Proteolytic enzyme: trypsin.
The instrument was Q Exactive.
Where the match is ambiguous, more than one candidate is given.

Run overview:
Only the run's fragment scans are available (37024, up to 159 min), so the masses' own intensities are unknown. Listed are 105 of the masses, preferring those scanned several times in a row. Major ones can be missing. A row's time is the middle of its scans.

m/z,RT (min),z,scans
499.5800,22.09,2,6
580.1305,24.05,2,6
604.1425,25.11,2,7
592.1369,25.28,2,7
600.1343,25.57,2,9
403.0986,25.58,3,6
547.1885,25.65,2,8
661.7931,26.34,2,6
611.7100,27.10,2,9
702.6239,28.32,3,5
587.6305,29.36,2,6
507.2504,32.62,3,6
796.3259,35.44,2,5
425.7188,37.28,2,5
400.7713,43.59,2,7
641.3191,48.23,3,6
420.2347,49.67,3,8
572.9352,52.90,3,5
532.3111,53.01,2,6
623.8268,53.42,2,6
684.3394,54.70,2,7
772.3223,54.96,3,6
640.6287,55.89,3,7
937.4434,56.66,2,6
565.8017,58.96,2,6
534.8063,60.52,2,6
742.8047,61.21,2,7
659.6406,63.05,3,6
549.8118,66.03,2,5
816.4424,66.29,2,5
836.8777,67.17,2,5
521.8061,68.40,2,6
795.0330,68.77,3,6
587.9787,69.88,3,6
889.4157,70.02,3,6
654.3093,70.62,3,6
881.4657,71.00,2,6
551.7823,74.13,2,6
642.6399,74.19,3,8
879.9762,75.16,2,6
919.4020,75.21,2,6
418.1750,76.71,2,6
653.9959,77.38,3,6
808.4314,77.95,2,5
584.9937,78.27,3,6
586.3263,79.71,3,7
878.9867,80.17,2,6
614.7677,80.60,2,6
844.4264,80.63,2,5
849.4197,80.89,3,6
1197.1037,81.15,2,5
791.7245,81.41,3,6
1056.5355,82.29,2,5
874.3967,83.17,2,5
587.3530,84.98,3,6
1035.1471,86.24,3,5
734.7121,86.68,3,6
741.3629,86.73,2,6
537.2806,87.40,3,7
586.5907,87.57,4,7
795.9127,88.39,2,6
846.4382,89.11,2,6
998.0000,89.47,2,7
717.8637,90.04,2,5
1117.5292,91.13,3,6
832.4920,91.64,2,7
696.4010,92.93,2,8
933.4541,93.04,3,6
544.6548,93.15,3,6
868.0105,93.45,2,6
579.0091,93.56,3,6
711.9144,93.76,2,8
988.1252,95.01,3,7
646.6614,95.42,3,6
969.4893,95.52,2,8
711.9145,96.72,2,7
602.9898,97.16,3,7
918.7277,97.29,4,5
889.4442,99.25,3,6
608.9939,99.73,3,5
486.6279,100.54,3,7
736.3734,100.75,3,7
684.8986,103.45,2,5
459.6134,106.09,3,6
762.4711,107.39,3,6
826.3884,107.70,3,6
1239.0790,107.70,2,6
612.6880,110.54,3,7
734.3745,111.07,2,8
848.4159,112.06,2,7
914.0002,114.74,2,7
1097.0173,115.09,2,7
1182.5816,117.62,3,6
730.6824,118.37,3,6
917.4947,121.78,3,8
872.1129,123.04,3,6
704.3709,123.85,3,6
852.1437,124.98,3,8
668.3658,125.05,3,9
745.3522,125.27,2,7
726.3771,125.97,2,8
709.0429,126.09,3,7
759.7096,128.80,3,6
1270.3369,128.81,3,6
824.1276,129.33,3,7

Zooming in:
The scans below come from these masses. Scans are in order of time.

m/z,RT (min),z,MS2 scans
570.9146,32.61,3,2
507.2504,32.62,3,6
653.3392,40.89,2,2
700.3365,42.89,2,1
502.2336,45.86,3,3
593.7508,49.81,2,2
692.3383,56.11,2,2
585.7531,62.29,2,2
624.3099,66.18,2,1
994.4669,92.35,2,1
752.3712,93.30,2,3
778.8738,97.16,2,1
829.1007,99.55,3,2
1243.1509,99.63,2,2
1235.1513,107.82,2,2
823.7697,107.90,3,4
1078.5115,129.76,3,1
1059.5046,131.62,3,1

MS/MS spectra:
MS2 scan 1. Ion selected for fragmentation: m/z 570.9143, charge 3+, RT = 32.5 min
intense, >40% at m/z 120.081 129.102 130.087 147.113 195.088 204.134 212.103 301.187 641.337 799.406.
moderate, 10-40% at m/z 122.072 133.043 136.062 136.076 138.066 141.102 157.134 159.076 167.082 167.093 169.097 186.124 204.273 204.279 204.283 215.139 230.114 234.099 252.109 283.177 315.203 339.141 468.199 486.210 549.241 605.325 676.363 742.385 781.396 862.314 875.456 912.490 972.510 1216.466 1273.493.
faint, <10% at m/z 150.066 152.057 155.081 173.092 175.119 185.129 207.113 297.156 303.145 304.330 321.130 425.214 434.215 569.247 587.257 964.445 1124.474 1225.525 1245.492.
Plausible peptides:
1. HGGSFTC[+57.0215]DDRYNPGK - 99%
Peaks accounted for:
147.113  y1+ +K
204.134  y2+ +G
301.187  y3+ +P
425.214  y7++
964.445  y8+ +D
1124.474  y9+ +C[+57.0215]
1225.525  y10+ +T
195.088  b2+ +HG
252.109  b3+ +G
339.141  b4+ +S
486.210  b5+ +F
587.257  b6+ +T
862.314  b8+ +C[+57.0215]D
129.102  y1-H2O+
130.087  y1-NH3+
186.124  y2-H2O+
283.177  y3-H2O+
234.099  b3-H2O+
321.130  b4-H2O+
468.199  b5-H2O+
569.247  b6-H2O+
167.093  a2+
434.215  internal RYN
549.241  internal DRYN
120.081  immonium F
133.043  immonium C(cam)
136.076  immonium Y

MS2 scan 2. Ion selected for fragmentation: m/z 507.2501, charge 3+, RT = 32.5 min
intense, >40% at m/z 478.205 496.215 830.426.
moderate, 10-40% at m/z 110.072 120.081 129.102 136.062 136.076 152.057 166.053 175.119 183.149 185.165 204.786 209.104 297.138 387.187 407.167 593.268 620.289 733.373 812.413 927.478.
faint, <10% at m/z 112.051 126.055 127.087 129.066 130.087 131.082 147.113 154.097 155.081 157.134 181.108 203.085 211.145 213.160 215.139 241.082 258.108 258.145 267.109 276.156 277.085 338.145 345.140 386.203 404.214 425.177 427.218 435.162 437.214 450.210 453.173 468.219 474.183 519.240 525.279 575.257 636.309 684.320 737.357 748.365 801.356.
Plausible peptides:
1. AHESAPPPLTDQEK - 99%
Peaks accounted for:
147.113  y1+ +K
276.156  y2+ +E
404.214  y3+ +Q
519.240  y4+ +D
620.289  y5+ +T
733.373  y6+ +L
830.426  y7+ +P
927.478  y8+ +P
209.104  b2+ +AH
338.145  b3+ +E
425.177  b4+ +S
496.215  b5+ +A
593.268  b6+ +P
297.138  b6++
129.102  y1-H2O+
130.087  y1-NH3+
258.145  y2-H2O+
386.203  y3-H2O+
387.187  y3-NH3+
812.413  y7-H2O+
407.167  b4-H2O+
478.205  b5-H2O+
575.257  b6-H2O+
181.108  a2+
468.219  a5+
183.149  internal PL-CO
211.145  internal PL
215.139  internal LT
258.108  internal QE
267.109  internal HE
345.140  internal TDQ
427.218  internal PLTD
474.183  internal TDQE
684.320  internal PLTDQE
110.072  immonium H

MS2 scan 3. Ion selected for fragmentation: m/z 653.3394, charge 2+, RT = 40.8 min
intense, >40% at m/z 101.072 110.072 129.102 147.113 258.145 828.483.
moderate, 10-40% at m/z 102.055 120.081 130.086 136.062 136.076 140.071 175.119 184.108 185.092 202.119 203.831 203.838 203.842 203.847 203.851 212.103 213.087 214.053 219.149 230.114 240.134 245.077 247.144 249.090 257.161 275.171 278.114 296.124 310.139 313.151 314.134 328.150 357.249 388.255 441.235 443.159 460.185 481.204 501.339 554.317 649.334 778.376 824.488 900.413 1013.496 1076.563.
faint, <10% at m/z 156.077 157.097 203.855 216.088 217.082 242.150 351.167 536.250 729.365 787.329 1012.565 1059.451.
Plausible peptides:
1. QTTM[+15.9949]PTEIIQK - 99%
Peaks accounted for:
147.113  y1+ +K
275.171  y2+ +Q
388.255  y3+ +I
501.339  y4+ +I
828.483  y7+ +PTE
1076.563  y9+ +TM[+15.9949]
230.114  b2+ +QT
129.102  y1-H2O+
130.086  y1-NH3+
257.161  y2-H2O+
258.145  y2-NH3+
1012.565  y9-CH4SO+
212.103  b2-H2O+
213.087  b2-NH3+
313.151  b3-H2O+
314.134  b3-NH3+
460.185  b4-H2O+
787.329  b7-H2O+
900.413  b8-H2O+
1013.496  b9-H2O+
101.072  a1+
202.119  a2+
310.139  internal PTE-H2O
328.150  internal PTE
441.235  internal PTEI
554.317  internal PTEII
102.055  immonium E

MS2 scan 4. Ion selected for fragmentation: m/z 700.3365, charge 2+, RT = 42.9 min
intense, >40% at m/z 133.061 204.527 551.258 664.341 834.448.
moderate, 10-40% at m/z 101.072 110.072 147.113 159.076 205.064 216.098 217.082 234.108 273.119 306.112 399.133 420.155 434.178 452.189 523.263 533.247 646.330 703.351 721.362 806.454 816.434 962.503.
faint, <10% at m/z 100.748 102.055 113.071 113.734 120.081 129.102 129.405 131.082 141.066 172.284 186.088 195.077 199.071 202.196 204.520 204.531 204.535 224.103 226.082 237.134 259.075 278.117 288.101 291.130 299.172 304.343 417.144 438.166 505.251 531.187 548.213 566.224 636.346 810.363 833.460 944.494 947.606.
Plausible peptides:
1. EGQHVIGLQM[+15.9949]GTN - 99%
Peaks accounted for:
133.061  y1+ +N
234.108  y2+ +T
291.130  y3+ +G
438.166  y4+ +M[+15.9949]
566.224  y5+ +Q
452.189  b4+
551.258  b5+ +V
664.341  b6+ +I
721.362  b7+ +G
834.448  b8+ +L
962.503  b9+ +Q
216.098  y2-H2O+
217.082  y2-NH3+
273.119  y3-H2O+
420.155  y4-H2O+
548.213  y5-H2O+
434.178  b4-H2O+
533.247  b5-H2O+
646.330  b6-H2O+
703.351  b7-H2O+
816.434  b8-H2O+
944.494  b9-H2O+
102.055  a1+
159.076  a2+
523.263  a5+
636.346  a6+
806.454  a8+
186.088  internal GQ
205.064  internal M[+15.9949]G
237.134  internal HV
288.101  internal M[+15.9949]GT-H2O
299.172  internal GLQ
306.112  internal M[+15.9949]GT
101.072  immonium Q
110.072  immonium H

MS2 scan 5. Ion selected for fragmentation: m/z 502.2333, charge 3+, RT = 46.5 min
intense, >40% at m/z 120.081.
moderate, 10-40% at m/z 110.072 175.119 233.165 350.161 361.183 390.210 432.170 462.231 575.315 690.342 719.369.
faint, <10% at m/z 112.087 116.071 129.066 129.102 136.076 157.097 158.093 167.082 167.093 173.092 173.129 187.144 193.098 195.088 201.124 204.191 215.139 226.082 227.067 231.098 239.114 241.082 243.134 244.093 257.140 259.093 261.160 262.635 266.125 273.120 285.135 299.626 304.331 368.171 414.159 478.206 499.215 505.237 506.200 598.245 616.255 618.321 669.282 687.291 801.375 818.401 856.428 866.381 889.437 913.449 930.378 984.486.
Plausible peptides:
1. HFM[+15.9949]PSAQDLTADR - 99%
Peaks accounted for:
175.119  y1+ +R
361.183  y3+ +AD
462.231  y4+ +T
575.315  y5+ +L
690.342  y6+ +D
818.401  y7+ +Q
889.437  y8+ +A
285.135  b2+ +HF
432.170  b3+ +M[+15.9949]
616.255  b5+ +PS
687.291  b6+ +A
930.378  b8+ +QD
158.093  y1-NH3+
273.120  y2-NH3+
801.375  y7-NH3+
368.171  b3-CH4SO+
414.159  b3-H2O+
598.245  b5-H2O+
299.626  b5-H2O++
669.282  b6-H2O+
866.381  b8-CH4SO+
257.140  a2+
173.092  internal TA
187.144  internal LT-CO
215.139  internal LT
244.093  internal QD
499.215  internal PSAQD
110.072  immonium H
112.087  immonium R-NH3
120.081  immonium F
Likely co-fragmented peptide: FLEEAGHTIDGGTR/3 at m/z 501.58, with b2+ 261.160, y4+ 390.210, y5+ 505.237, y6+ 618.321, y7+ 719.369, y8+ 856.428, y9+ 913.449, y10+ 984.486

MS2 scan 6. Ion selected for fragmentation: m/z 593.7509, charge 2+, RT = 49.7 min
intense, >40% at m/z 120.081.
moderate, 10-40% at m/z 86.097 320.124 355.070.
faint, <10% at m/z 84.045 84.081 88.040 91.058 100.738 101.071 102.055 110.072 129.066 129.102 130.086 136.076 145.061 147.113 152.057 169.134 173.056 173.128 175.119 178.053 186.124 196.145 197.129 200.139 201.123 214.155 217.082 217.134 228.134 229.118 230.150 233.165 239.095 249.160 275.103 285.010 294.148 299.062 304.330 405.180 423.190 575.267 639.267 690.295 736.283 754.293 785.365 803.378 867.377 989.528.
Plausible peptides:
1. DGFLDTDEM[+15.9949]K - 99%
Peaks accounted for:
147.113  y1+ +K
294.148  y2+ +M[+15.9949]
423.190  y3+ +E
639.267  y5+ +TD
754.293  y6+ +D
867.377  y7+ +L
173.056  b2+ +DG
320.124  b3+ +F
129.102  y1-H2O+
130.086  y1-NH3+
230.150  y2-CH4SO+
405.180  y3-H2O+
575.267  y5-CH4SO+
690.295  y6-CH4SO+
736.283  y6-H2O+
803.378  y7-CH4SO+
88.040  a1+
145.061  a2+
201.123  internal LD-CO
217.082  internal DT
229.118  internal LD
84.045  immonium E-H2O
84.081  immonium K-NH3
86.097  immonium L/I
102.055  immonium E
120.081  immonium F

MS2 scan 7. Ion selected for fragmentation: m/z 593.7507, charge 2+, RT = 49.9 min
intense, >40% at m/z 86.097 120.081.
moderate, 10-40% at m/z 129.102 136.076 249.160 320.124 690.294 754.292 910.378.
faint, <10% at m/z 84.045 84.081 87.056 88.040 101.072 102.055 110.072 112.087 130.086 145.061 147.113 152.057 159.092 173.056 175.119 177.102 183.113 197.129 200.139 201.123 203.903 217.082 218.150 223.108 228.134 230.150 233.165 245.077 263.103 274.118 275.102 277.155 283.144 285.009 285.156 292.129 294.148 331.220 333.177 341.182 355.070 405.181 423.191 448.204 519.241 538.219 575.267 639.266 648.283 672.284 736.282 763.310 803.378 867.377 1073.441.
The same precursor as scan 6 and at about the same time. Shared peaks include that scan's b2+, b3+, y1+, y2+, y3+, y5+, y6+ and y7+.
Plausible peptides:
1. DGFLDTDEM[+15.9949]K - 99%
Peaks accounted for:
147.113  y1+ +K
294.148  y2+ +M[+15.9949]
423.191  y3+ +E
538.219  y4+ +D
639.266  y5+ +T
754.292  y6+ +D
867.377  y7+ +L
173.056  b2+ +DG
320.124  b3+ +F
129.102  y1-H2O+
130.086  y1-NH3+
230.150  y2-CH4SO+
405.181  y3-H2O+
575.267  y5-CH4SO+
690.294  y6-CH4SO+
736.282  y6-H2O+
803.378  y7-CH4SO+
88.040  a1+
145.061  a2+
292.129  a3+
217.082  internal DT
245.077  internal DE
84.045  immonium E-H2O
84.081  immonium K-NH3
86.097  immonium L/I
102.055  immonium E
120.081  immonium F

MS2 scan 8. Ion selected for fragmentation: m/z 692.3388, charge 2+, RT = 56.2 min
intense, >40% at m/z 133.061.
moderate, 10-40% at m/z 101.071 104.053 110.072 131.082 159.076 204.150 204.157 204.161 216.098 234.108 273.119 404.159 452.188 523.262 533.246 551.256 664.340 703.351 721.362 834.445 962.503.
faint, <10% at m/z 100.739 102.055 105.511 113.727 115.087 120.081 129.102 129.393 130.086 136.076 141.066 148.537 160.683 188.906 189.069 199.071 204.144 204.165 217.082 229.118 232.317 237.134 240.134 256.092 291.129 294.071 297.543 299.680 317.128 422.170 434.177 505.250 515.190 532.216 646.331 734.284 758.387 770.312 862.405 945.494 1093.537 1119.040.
Compared with scan 4, the neutral mass is about 16.00 Da lighter. Shared peaks include that scan's b5+, b6+, b7+, b8+, b9+, y1+, y2+ and y3+. Shifted by that mass: scan 4's y4+ to 422.170.
Plausible peptides:
1. EGQHVIGLQMGTN - 99%
Peaks accounted for:
133.061  y1+ +N
234.108  y2+ +T
291.129  y3+ +G
422.170  y4+ +M
452.188  b4+
551.256  b5+ +V
664.340  b6+ +I
721.362  b7+ +G
834.445  b8+ +L
962.503  b9+ +Q
1093.537  b10+ +M
216.098  y2-H2O+
217.082  y2-NH3+
273.119  y3-H2O+
404.159  y4-H2O+
532.216  y5-H2O+
434.177  b4-H2O+
533.246  b5-H2O+
646.331  b6-H2O+
703.351  b7-H2O+
102.055  a1+
159.076  a2+
523.262  a5+
189.069  internal MG
237.134  internal HV
317.128  internal QMG
101.071  immonium Q
104.053  immonium M
110.072  immonium H

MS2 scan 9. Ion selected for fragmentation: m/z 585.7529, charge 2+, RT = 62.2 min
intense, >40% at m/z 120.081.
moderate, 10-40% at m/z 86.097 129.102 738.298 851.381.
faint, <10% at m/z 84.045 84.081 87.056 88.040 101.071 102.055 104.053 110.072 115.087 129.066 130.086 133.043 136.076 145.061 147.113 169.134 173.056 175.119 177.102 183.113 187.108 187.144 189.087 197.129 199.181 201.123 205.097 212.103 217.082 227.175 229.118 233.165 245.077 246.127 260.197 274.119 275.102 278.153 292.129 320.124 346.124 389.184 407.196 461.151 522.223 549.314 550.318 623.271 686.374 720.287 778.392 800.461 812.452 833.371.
Compared with scan 7, the neutral mass is about 16.00 Da lighter. The peaks in common include scan 7's b2+, b3+ and y1+. Shifted by that mass: that scan's y2+ to 278.153, y3+ to 407.196, y4+ to 522.223, y5+ to 623.271, y6+ to 738.298.
Plausible peptides:
1. DGFLDTDEMK - 99%
Peaks accounted for:
147.113  y1+ +K
278.153  y2+ +M
407.196  y3+ +E
522.223  y4+ +D
623.271  y5+ +T
738.298  y6+ +D
851.381  y7+ +L
173.056  b2+ +DG
320.124  b3+ +F
129.102  y1-H2O+
130.086  y1-NH3+
389.184  y3-H2O+
720.287  y6-H2O+
833.371  y7-H2O+
88.040  a1+
145.061  a2+
292.129  a3+
177.102  internal GF-CO
189.087  internal DT-CO
201.123  internal LD-CO
205.097  internal GF
217.082  internal DT
229.118  internal LD
245.077  internal DE
346.124  internal TDE
461.151  internal DTDE
84.045  immonium E-H2O
84.081  immonium K-NH3
86.097  immonium L/I
102.055  immonium E
104.053  immonium M
120.081  immonium F

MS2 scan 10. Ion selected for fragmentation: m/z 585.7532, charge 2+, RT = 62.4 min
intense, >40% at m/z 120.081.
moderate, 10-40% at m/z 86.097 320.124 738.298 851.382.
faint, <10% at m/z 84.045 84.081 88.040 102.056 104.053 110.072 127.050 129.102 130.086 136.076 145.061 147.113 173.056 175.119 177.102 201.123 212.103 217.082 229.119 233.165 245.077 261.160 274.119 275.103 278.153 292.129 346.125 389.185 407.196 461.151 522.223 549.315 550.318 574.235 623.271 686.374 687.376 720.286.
Same precursor as scan 9 and at about the same time. Shared peaks include scan 9's b3+, y1+, y2+, y3+, y4+, y5+, y6+ and y7+.
Plausible peptides:
1. DGFLDTDEMK - 99%
Peaks accounted for:
147.113  y1+ +K
278.153  y2+ +M
407.196  y3+ +E
522.223  y4+ +D
623.271  y5+ +T
738.298  y6+ +D
851.382  y7+ +L
173.056  b2+ +DG
320.124  b3+ +F
129.102  y1-H2O+
130.086  y1-NH3+
389.185  y3-H2O+
720.286  y6-H2O+
88.040  a1+
145.061  a2+
292.129  a3+
201.123  internal LD-CO
217.082  internal DT
229.119  internal LD
233.165  internal FL-CO
245.077  internal DE
261.160  internal FL
346.125  internal TDE
461.151  internal DTDE
84.045  immonium E-H2O
84.081  immonium K-NH3
86.097  immonium L/I
102.056  immonium E
104.053  immonium M
120.081  immonium F

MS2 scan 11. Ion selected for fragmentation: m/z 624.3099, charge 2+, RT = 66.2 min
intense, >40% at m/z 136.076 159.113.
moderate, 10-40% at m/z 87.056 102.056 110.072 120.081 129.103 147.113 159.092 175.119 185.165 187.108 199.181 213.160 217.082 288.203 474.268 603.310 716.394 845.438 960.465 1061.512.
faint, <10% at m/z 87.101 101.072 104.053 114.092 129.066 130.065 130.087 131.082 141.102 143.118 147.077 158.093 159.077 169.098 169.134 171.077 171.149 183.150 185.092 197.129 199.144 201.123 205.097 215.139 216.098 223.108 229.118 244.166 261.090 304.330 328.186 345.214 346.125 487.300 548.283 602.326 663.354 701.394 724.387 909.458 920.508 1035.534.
Plausible peptides:
1. SVTDELEGELR - 99%
Peaks accounted for:
175.119  y1+ +R
288.203  y2+ +L
474.268  y4+ +GE
603.310  y5+ +E
716.394  y6+ +L
845.438  y7+ +E
960.465  y8+ +D
1061.512  y9+ +T
187.108  b2+ +SV
158.093  y1-NH3+
169.098  b2-H2O+
159.113  a2+
201.123  internal VT
217.082  internal TD
346.125  internal TDE
102.056  immonium E

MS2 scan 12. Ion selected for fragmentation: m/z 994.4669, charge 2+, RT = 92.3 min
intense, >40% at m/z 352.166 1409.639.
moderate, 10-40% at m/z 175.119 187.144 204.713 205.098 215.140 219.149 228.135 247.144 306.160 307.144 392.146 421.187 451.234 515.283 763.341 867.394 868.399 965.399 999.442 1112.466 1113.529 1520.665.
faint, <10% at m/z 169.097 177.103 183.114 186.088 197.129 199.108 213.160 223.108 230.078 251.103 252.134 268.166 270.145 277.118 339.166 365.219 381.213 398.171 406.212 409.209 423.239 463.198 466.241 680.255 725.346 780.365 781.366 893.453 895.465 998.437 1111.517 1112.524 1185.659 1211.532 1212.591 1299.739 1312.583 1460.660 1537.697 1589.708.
Plausible peptides:
1. GFFVQPTVFSDVQDDMR - 99%
Peaks accounted for:
175.119  y1+ +R
306.160  y2+ +M
421.187  y3+ +D
763.341  y6+ +VQD
965.399  y8+ +SD
1112.466  y9+ +F
1211.532  y10+ +V
1312.583  y11+ +T
1409.639  y12+ +P
1537.697  y13+ +Q
205.098  b2+ +GF
352.166  b3+ +F
451.234  b4+ +V
1520.665  y13-NH3+
177.103  a2+
423.239  a4+
199.108  internal PT
219.149  internal FV-CO
228.135  internal VQ
247.144  internal FV

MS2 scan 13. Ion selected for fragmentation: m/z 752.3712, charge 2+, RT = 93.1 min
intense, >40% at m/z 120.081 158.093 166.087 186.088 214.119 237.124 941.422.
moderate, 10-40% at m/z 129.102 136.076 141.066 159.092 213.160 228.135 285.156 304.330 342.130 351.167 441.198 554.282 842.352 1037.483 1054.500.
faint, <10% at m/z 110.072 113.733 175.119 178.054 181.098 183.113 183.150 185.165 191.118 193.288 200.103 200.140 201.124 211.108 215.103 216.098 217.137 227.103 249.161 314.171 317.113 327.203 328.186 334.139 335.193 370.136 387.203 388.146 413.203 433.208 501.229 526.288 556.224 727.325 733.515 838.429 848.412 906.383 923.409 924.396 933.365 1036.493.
Plausible peptides:
1. LNGTDPEDVIVNAF - 99%
Peaks accounted for:
166.087  y1+ +F
237.124  y2+ +A
351.167  y3+ +N
228.135  b2+ +LN
285.156  b3+ +G
501.229  b5+ +TD
727.325  b7+ +PE
842.352  b8+ +D
941.422  b9+ +V
1054.500  b10+ +I
334.139  y3-NH3+
433.208  y4-NH3+
211.108  b2-NH3+
923.409  b9-H2O+
924.396  b9-NH3+
1036.493  b10-H2O+
1037.483  b10-NH3+
200.140  a2+
158.093  internal NA-CO
185.165  internal VI-CO
186.088  internal NA
213.160  internal VI
214.119  internal VN
215.103  internal DV
227.103  internal PE
327.203  internal IVN
328.186  internal DVI
342.130  internal DPE
388.146  internal NGTD
441.198  internal PEDV
554.282  internal PEDVI
120.081  immonium F

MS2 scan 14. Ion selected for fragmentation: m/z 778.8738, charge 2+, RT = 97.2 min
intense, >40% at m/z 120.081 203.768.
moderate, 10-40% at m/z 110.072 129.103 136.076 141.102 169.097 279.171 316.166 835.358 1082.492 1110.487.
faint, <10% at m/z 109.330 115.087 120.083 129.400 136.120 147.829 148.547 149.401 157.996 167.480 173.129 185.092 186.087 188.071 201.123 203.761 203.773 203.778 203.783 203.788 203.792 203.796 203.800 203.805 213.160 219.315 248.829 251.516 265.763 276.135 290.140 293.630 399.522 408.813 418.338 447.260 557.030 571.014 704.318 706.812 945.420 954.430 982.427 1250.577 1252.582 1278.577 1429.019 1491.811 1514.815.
Plausible peptides: no peptide assigned

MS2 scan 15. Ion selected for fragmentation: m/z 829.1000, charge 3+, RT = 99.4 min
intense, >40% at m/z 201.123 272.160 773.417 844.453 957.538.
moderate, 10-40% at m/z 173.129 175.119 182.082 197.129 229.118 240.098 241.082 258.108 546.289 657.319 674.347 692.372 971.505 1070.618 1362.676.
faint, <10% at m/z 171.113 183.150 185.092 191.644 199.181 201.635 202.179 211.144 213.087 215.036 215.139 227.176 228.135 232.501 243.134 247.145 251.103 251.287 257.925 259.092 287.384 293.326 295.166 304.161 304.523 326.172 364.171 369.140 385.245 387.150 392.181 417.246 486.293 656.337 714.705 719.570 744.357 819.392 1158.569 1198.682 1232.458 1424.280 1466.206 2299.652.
Plausible peptides:
1. SIALTM[+15.9949]EGPLEEQLLAVQELER - 99%
Peaks accounted for:
175.119  y1+ +R
304.161  y2+ +E
417.246  y3+ +L
546.289  y4+ +E
674.347  y5+ +Q
773.417  y6+ +V
844.453  y7+ +A
957.538  y8+ +L
1070.618  y9+ +L
1198.682  y10+ +Q
201.123  b2+ +SI
272.160  b3+ +A
385.245  b4+ +L
486.293  b5+ +T
819.392  b8+ +M[+15.9949]EG
1158.569  b11+ +PLE
656.337  y5-H2O+
657.319  y5-NH3+
744.357  b7-H2O+
173.129  a2+
171.113  internal AV
183.150  internal PL-CO
197.129  internal LT-H2O
199.181  internal LL-CO
211.144  internal PL
215.139  internal LT
227.176  internal LL
228.135  internal VQ
240.098  internal EQ-H2O
241.082  internal EE-H2O
243.134  internal LE
258.108  internal EQ
259.092  internal EE
369.140  internal EEQ-H2O
387.150  internal EEQ

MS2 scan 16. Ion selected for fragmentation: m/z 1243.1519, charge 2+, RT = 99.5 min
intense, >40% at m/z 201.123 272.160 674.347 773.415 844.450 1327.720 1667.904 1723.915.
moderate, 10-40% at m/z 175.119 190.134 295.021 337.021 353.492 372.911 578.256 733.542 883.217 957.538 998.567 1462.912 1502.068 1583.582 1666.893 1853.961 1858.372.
Same neutral mass as scan 15, in a different charge state and at about the same time. The peaks in common include that scan's b2+, b3+, y1+, y5+, y6+, y7+ and y8+.
Plausible peptides:
1. SIALTM[+15.9949]EGPLEEQLLAVQELER - 90%
Peaks accounted for:
175.119  y1+ +R
674.347  y5+
773.415  y6+ +V
844.450  y7+ +A
957.538  y8+ +L
1327.720  y11+ +EQL
1666.893  y14+ +PLE
1723.915  y15+ +G
201.123  b2+ +SI
272.160  b3+ +A

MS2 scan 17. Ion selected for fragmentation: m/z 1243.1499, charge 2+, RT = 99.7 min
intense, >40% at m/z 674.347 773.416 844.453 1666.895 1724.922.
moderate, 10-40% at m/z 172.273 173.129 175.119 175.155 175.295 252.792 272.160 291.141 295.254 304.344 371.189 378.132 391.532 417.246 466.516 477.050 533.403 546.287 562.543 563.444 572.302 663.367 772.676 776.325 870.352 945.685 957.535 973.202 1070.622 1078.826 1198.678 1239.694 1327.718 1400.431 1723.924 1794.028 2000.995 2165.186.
Same precursor as scan 16 and at about the same time. The peaks in common include that scan's y1+, y5+, y6+, y7+, y8+, y11+, y14+ and y15+.
Plausible peptides:
1. SIALTM[+15.9949]EGPLEEQLLAVQELER - 99%
Peaks accounted for:
175.119  y1+ +R
417.246  y3+ +LE
546.287  y4+ +E
674.347  y5+ +Q
773.416  y6+ +V
844.453  y7+ +A
957.535  y8+ +L
1070.622  y9+ +L
1198.678  y10+ +Q
1327.718  y11+ +E
1666.895  y14+ +PLE
1723.924  y15+ +G
272.160  b3+ +SIA
173.129  a2+
378.132  internal TM[+15.9949]E

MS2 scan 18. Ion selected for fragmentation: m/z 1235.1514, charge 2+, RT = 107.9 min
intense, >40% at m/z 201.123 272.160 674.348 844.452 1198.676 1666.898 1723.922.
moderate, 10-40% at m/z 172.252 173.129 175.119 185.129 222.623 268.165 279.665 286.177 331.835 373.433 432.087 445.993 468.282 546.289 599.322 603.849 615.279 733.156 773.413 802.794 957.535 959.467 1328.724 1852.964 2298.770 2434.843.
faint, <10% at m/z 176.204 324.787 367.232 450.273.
Against scan 15, this peptide measures about 15.99 Da lighter. Shared peaks include scan 15's b3+, y1+, y4+, y5+, y6+, y7+, y8+ and y10+.
Plausible peptides:
1. SIALTMEGPLEEQLLAVQELER - 99%
Peaks accounted for:
175.119  y1+ +R
546.289  y4+ +ELE
674.348  y5+ +Q
773.413  y6+ +V
844.452  y7+ +A
957.535  y8+ +L
1198.676  y10+ +QL
1666.898  y14+
1723.922  y15+ +G
1852.964  y16+ +E
201.123  b2+ +SI
272.160  b3+ +A
367.232  b4-H2O+
468.282  b5-H2O+
599.322  b6-H2O+
173.129  a2+
185.129  internal IA
268.165  internal GPL
286.177  internal ALT

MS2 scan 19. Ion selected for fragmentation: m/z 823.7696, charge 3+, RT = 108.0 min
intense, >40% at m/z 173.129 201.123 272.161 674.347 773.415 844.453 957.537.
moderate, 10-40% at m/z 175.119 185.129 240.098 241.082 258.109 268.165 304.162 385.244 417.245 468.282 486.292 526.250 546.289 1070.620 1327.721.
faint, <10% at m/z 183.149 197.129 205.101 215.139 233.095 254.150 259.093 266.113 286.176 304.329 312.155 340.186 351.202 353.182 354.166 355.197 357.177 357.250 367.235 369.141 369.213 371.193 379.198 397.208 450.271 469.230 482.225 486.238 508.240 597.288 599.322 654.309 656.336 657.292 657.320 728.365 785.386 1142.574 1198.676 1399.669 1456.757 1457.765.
The same neutral mass as scan 18, at another charge and at about the same time. The peaks in common include scan 18's b3+, y1+, y4+, y5+, y6+, y7+, y8+ and y10+.
Plausible peptides:
1. SIALTMEGPLEEQLLAVQELER - 99%
Peaks accounted for:
175.119  y1+ +R
304.162  y2+ +E
417.245  y3+ +L
546.289  y4+ +E
674.347  y5+ +Q
773.415  y6+ +V
844.453  y7+ +A
957.537  y8+ +L
1070.620  y9+ +L
1198.676  y10+ +Q
1327.721  y11+ +E
1456.757  y12+ +E
201.123  b2+ +SI
272.161  b3+ +A
385.244  b4+ +L
486.292  b5+ +T
1142.574  b11+
1399.669  b13+ +EQ
656.336  y5-H2O+
657.320  y5-NH3+
254.150  b3-H2O+
367.235  b4-H2O+
468.282  b5-H2O+
599.322  b6-H2O+
728.365  b7-H2O+
785.386  b8-H2O+
173.129  a2+
357.250  a4+
185.129  internal IA
197.129  internal LT-H2O
205.101  internal TM-CO
215.139  internal LT
233.095  internal TM
240.098  internal EQ-H2O
241.082  internal EE-H2O
258.109  internal EQ
259.093  internal EE
268.165  internal GPL
286.176  internal ALT
340.186  internal PLE
353.182  internal EQL-H2O
357.177  internal VQE
371.193  internal EQL
397.208  internal EGPL
469.230  internal PLEE
597.288  internal PLEEQ
1457.765  y12+ 13C

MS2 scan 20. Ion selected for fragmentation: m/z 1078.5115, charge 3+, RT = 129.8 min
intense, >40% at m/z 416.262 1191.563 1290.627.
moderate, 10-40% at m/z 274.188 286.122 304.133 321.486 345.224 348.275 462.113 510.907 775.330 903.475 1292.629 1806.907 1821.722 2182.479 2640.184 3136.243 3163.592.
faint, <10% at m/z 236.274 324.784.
Plausible peptides:
1. ATMIGADDPQADLEATETLVGC[+57.0215]AENLMAAVR - 90%
Peaks accounted for:
274.188  y2+ +VR
345.224  y3+ +A
416.262  y4+ +A
903.475  y8+
1191.563  y11+ +GC[+57.0215]A
1290.627  y12+ +V
304.133  b3+ +ATM
775.330  b8+
286.122  b3-H2O+

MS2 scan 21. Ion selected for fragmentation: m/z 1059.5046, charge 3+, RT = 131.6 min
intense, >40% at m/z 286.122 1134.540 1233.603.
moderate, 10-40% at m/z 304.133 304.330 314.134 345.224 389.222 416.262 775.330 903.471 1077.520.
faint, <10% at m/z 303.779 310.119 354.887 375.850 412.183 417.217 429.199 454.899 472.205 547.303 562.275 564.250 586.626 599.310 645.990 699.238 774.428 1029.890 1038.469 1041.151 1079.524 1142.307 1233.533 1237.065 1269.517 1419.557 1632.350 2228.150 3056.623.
Compared with scan 20, this peptide measures about 57.02 Da lighter. Shared peaks include scan 20's b3+, b8+, y3+, y4+ and y8+. Shifted by that mass: scan 20's y11+ to 1134.540, y12+ to 1233.603.
Plausible peptides:
1. ATMIGADDPQADLEATETLVGCAENLMAAVR - 90%
Peaks accounted for:
345.224  y3+ +AVR
416.262  y4+ +A
547.303  y5+ +M
774.428  y7+ +NL
903.471  y8+ +E
1077.520  y10+ +CA
1134.540  y11+ +G
1233.603  y12+ +V
304.133  b3+ +ATM
417.217  b4+ +I
775.330  b8+
286.122  b3-H2O+
389.222  a4+
412.183  internal DPQA
429.199  internal ADLE

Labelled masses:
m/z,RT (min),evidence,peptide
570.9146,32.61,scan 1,HGGSFTC[+57.0215]DDRYNPGK
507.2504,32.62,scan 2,AHESAPPPLTDQEK
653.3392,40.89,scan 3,QTTM[+15.9949]PTEIIQK
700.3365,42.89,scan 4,EGQHVIGLQM[+15.9949]GTN
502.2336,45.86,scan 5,HFM[+15.9949]PSAQDLTADR
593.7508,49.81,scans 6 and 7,DGFLDTDEM[+15.9949]K
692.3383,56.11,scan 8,EGQHVIGLQMGTN
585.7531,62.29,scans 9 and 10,DGFLDTDEMK
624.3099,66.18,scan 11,SVTDELEGELR
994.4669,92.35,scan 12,GFFVQPTVFSDVQDDMR
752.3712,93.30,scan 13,LNGTDPEDVIVNAF
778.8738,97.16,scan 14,not assigned
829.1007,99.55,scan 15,SIALTM[+15.9949]EGPLEEQLLAVQELER
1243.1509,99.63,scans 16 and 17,SIALTM[+15.9949]EGPLEEQLLAVQELER
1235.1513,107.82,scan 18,SIALTMEGPLEEQLLAVQELER
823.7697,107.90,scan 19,SIALTMEGPLEEQLLAVQELER
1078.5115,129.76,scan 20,ATMIGADDPQADLEATETLVGC[+57.0215]AENLMAAVR
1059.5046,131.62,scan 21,ATMIGADDPQADLEATETLVGCAENLMAAVR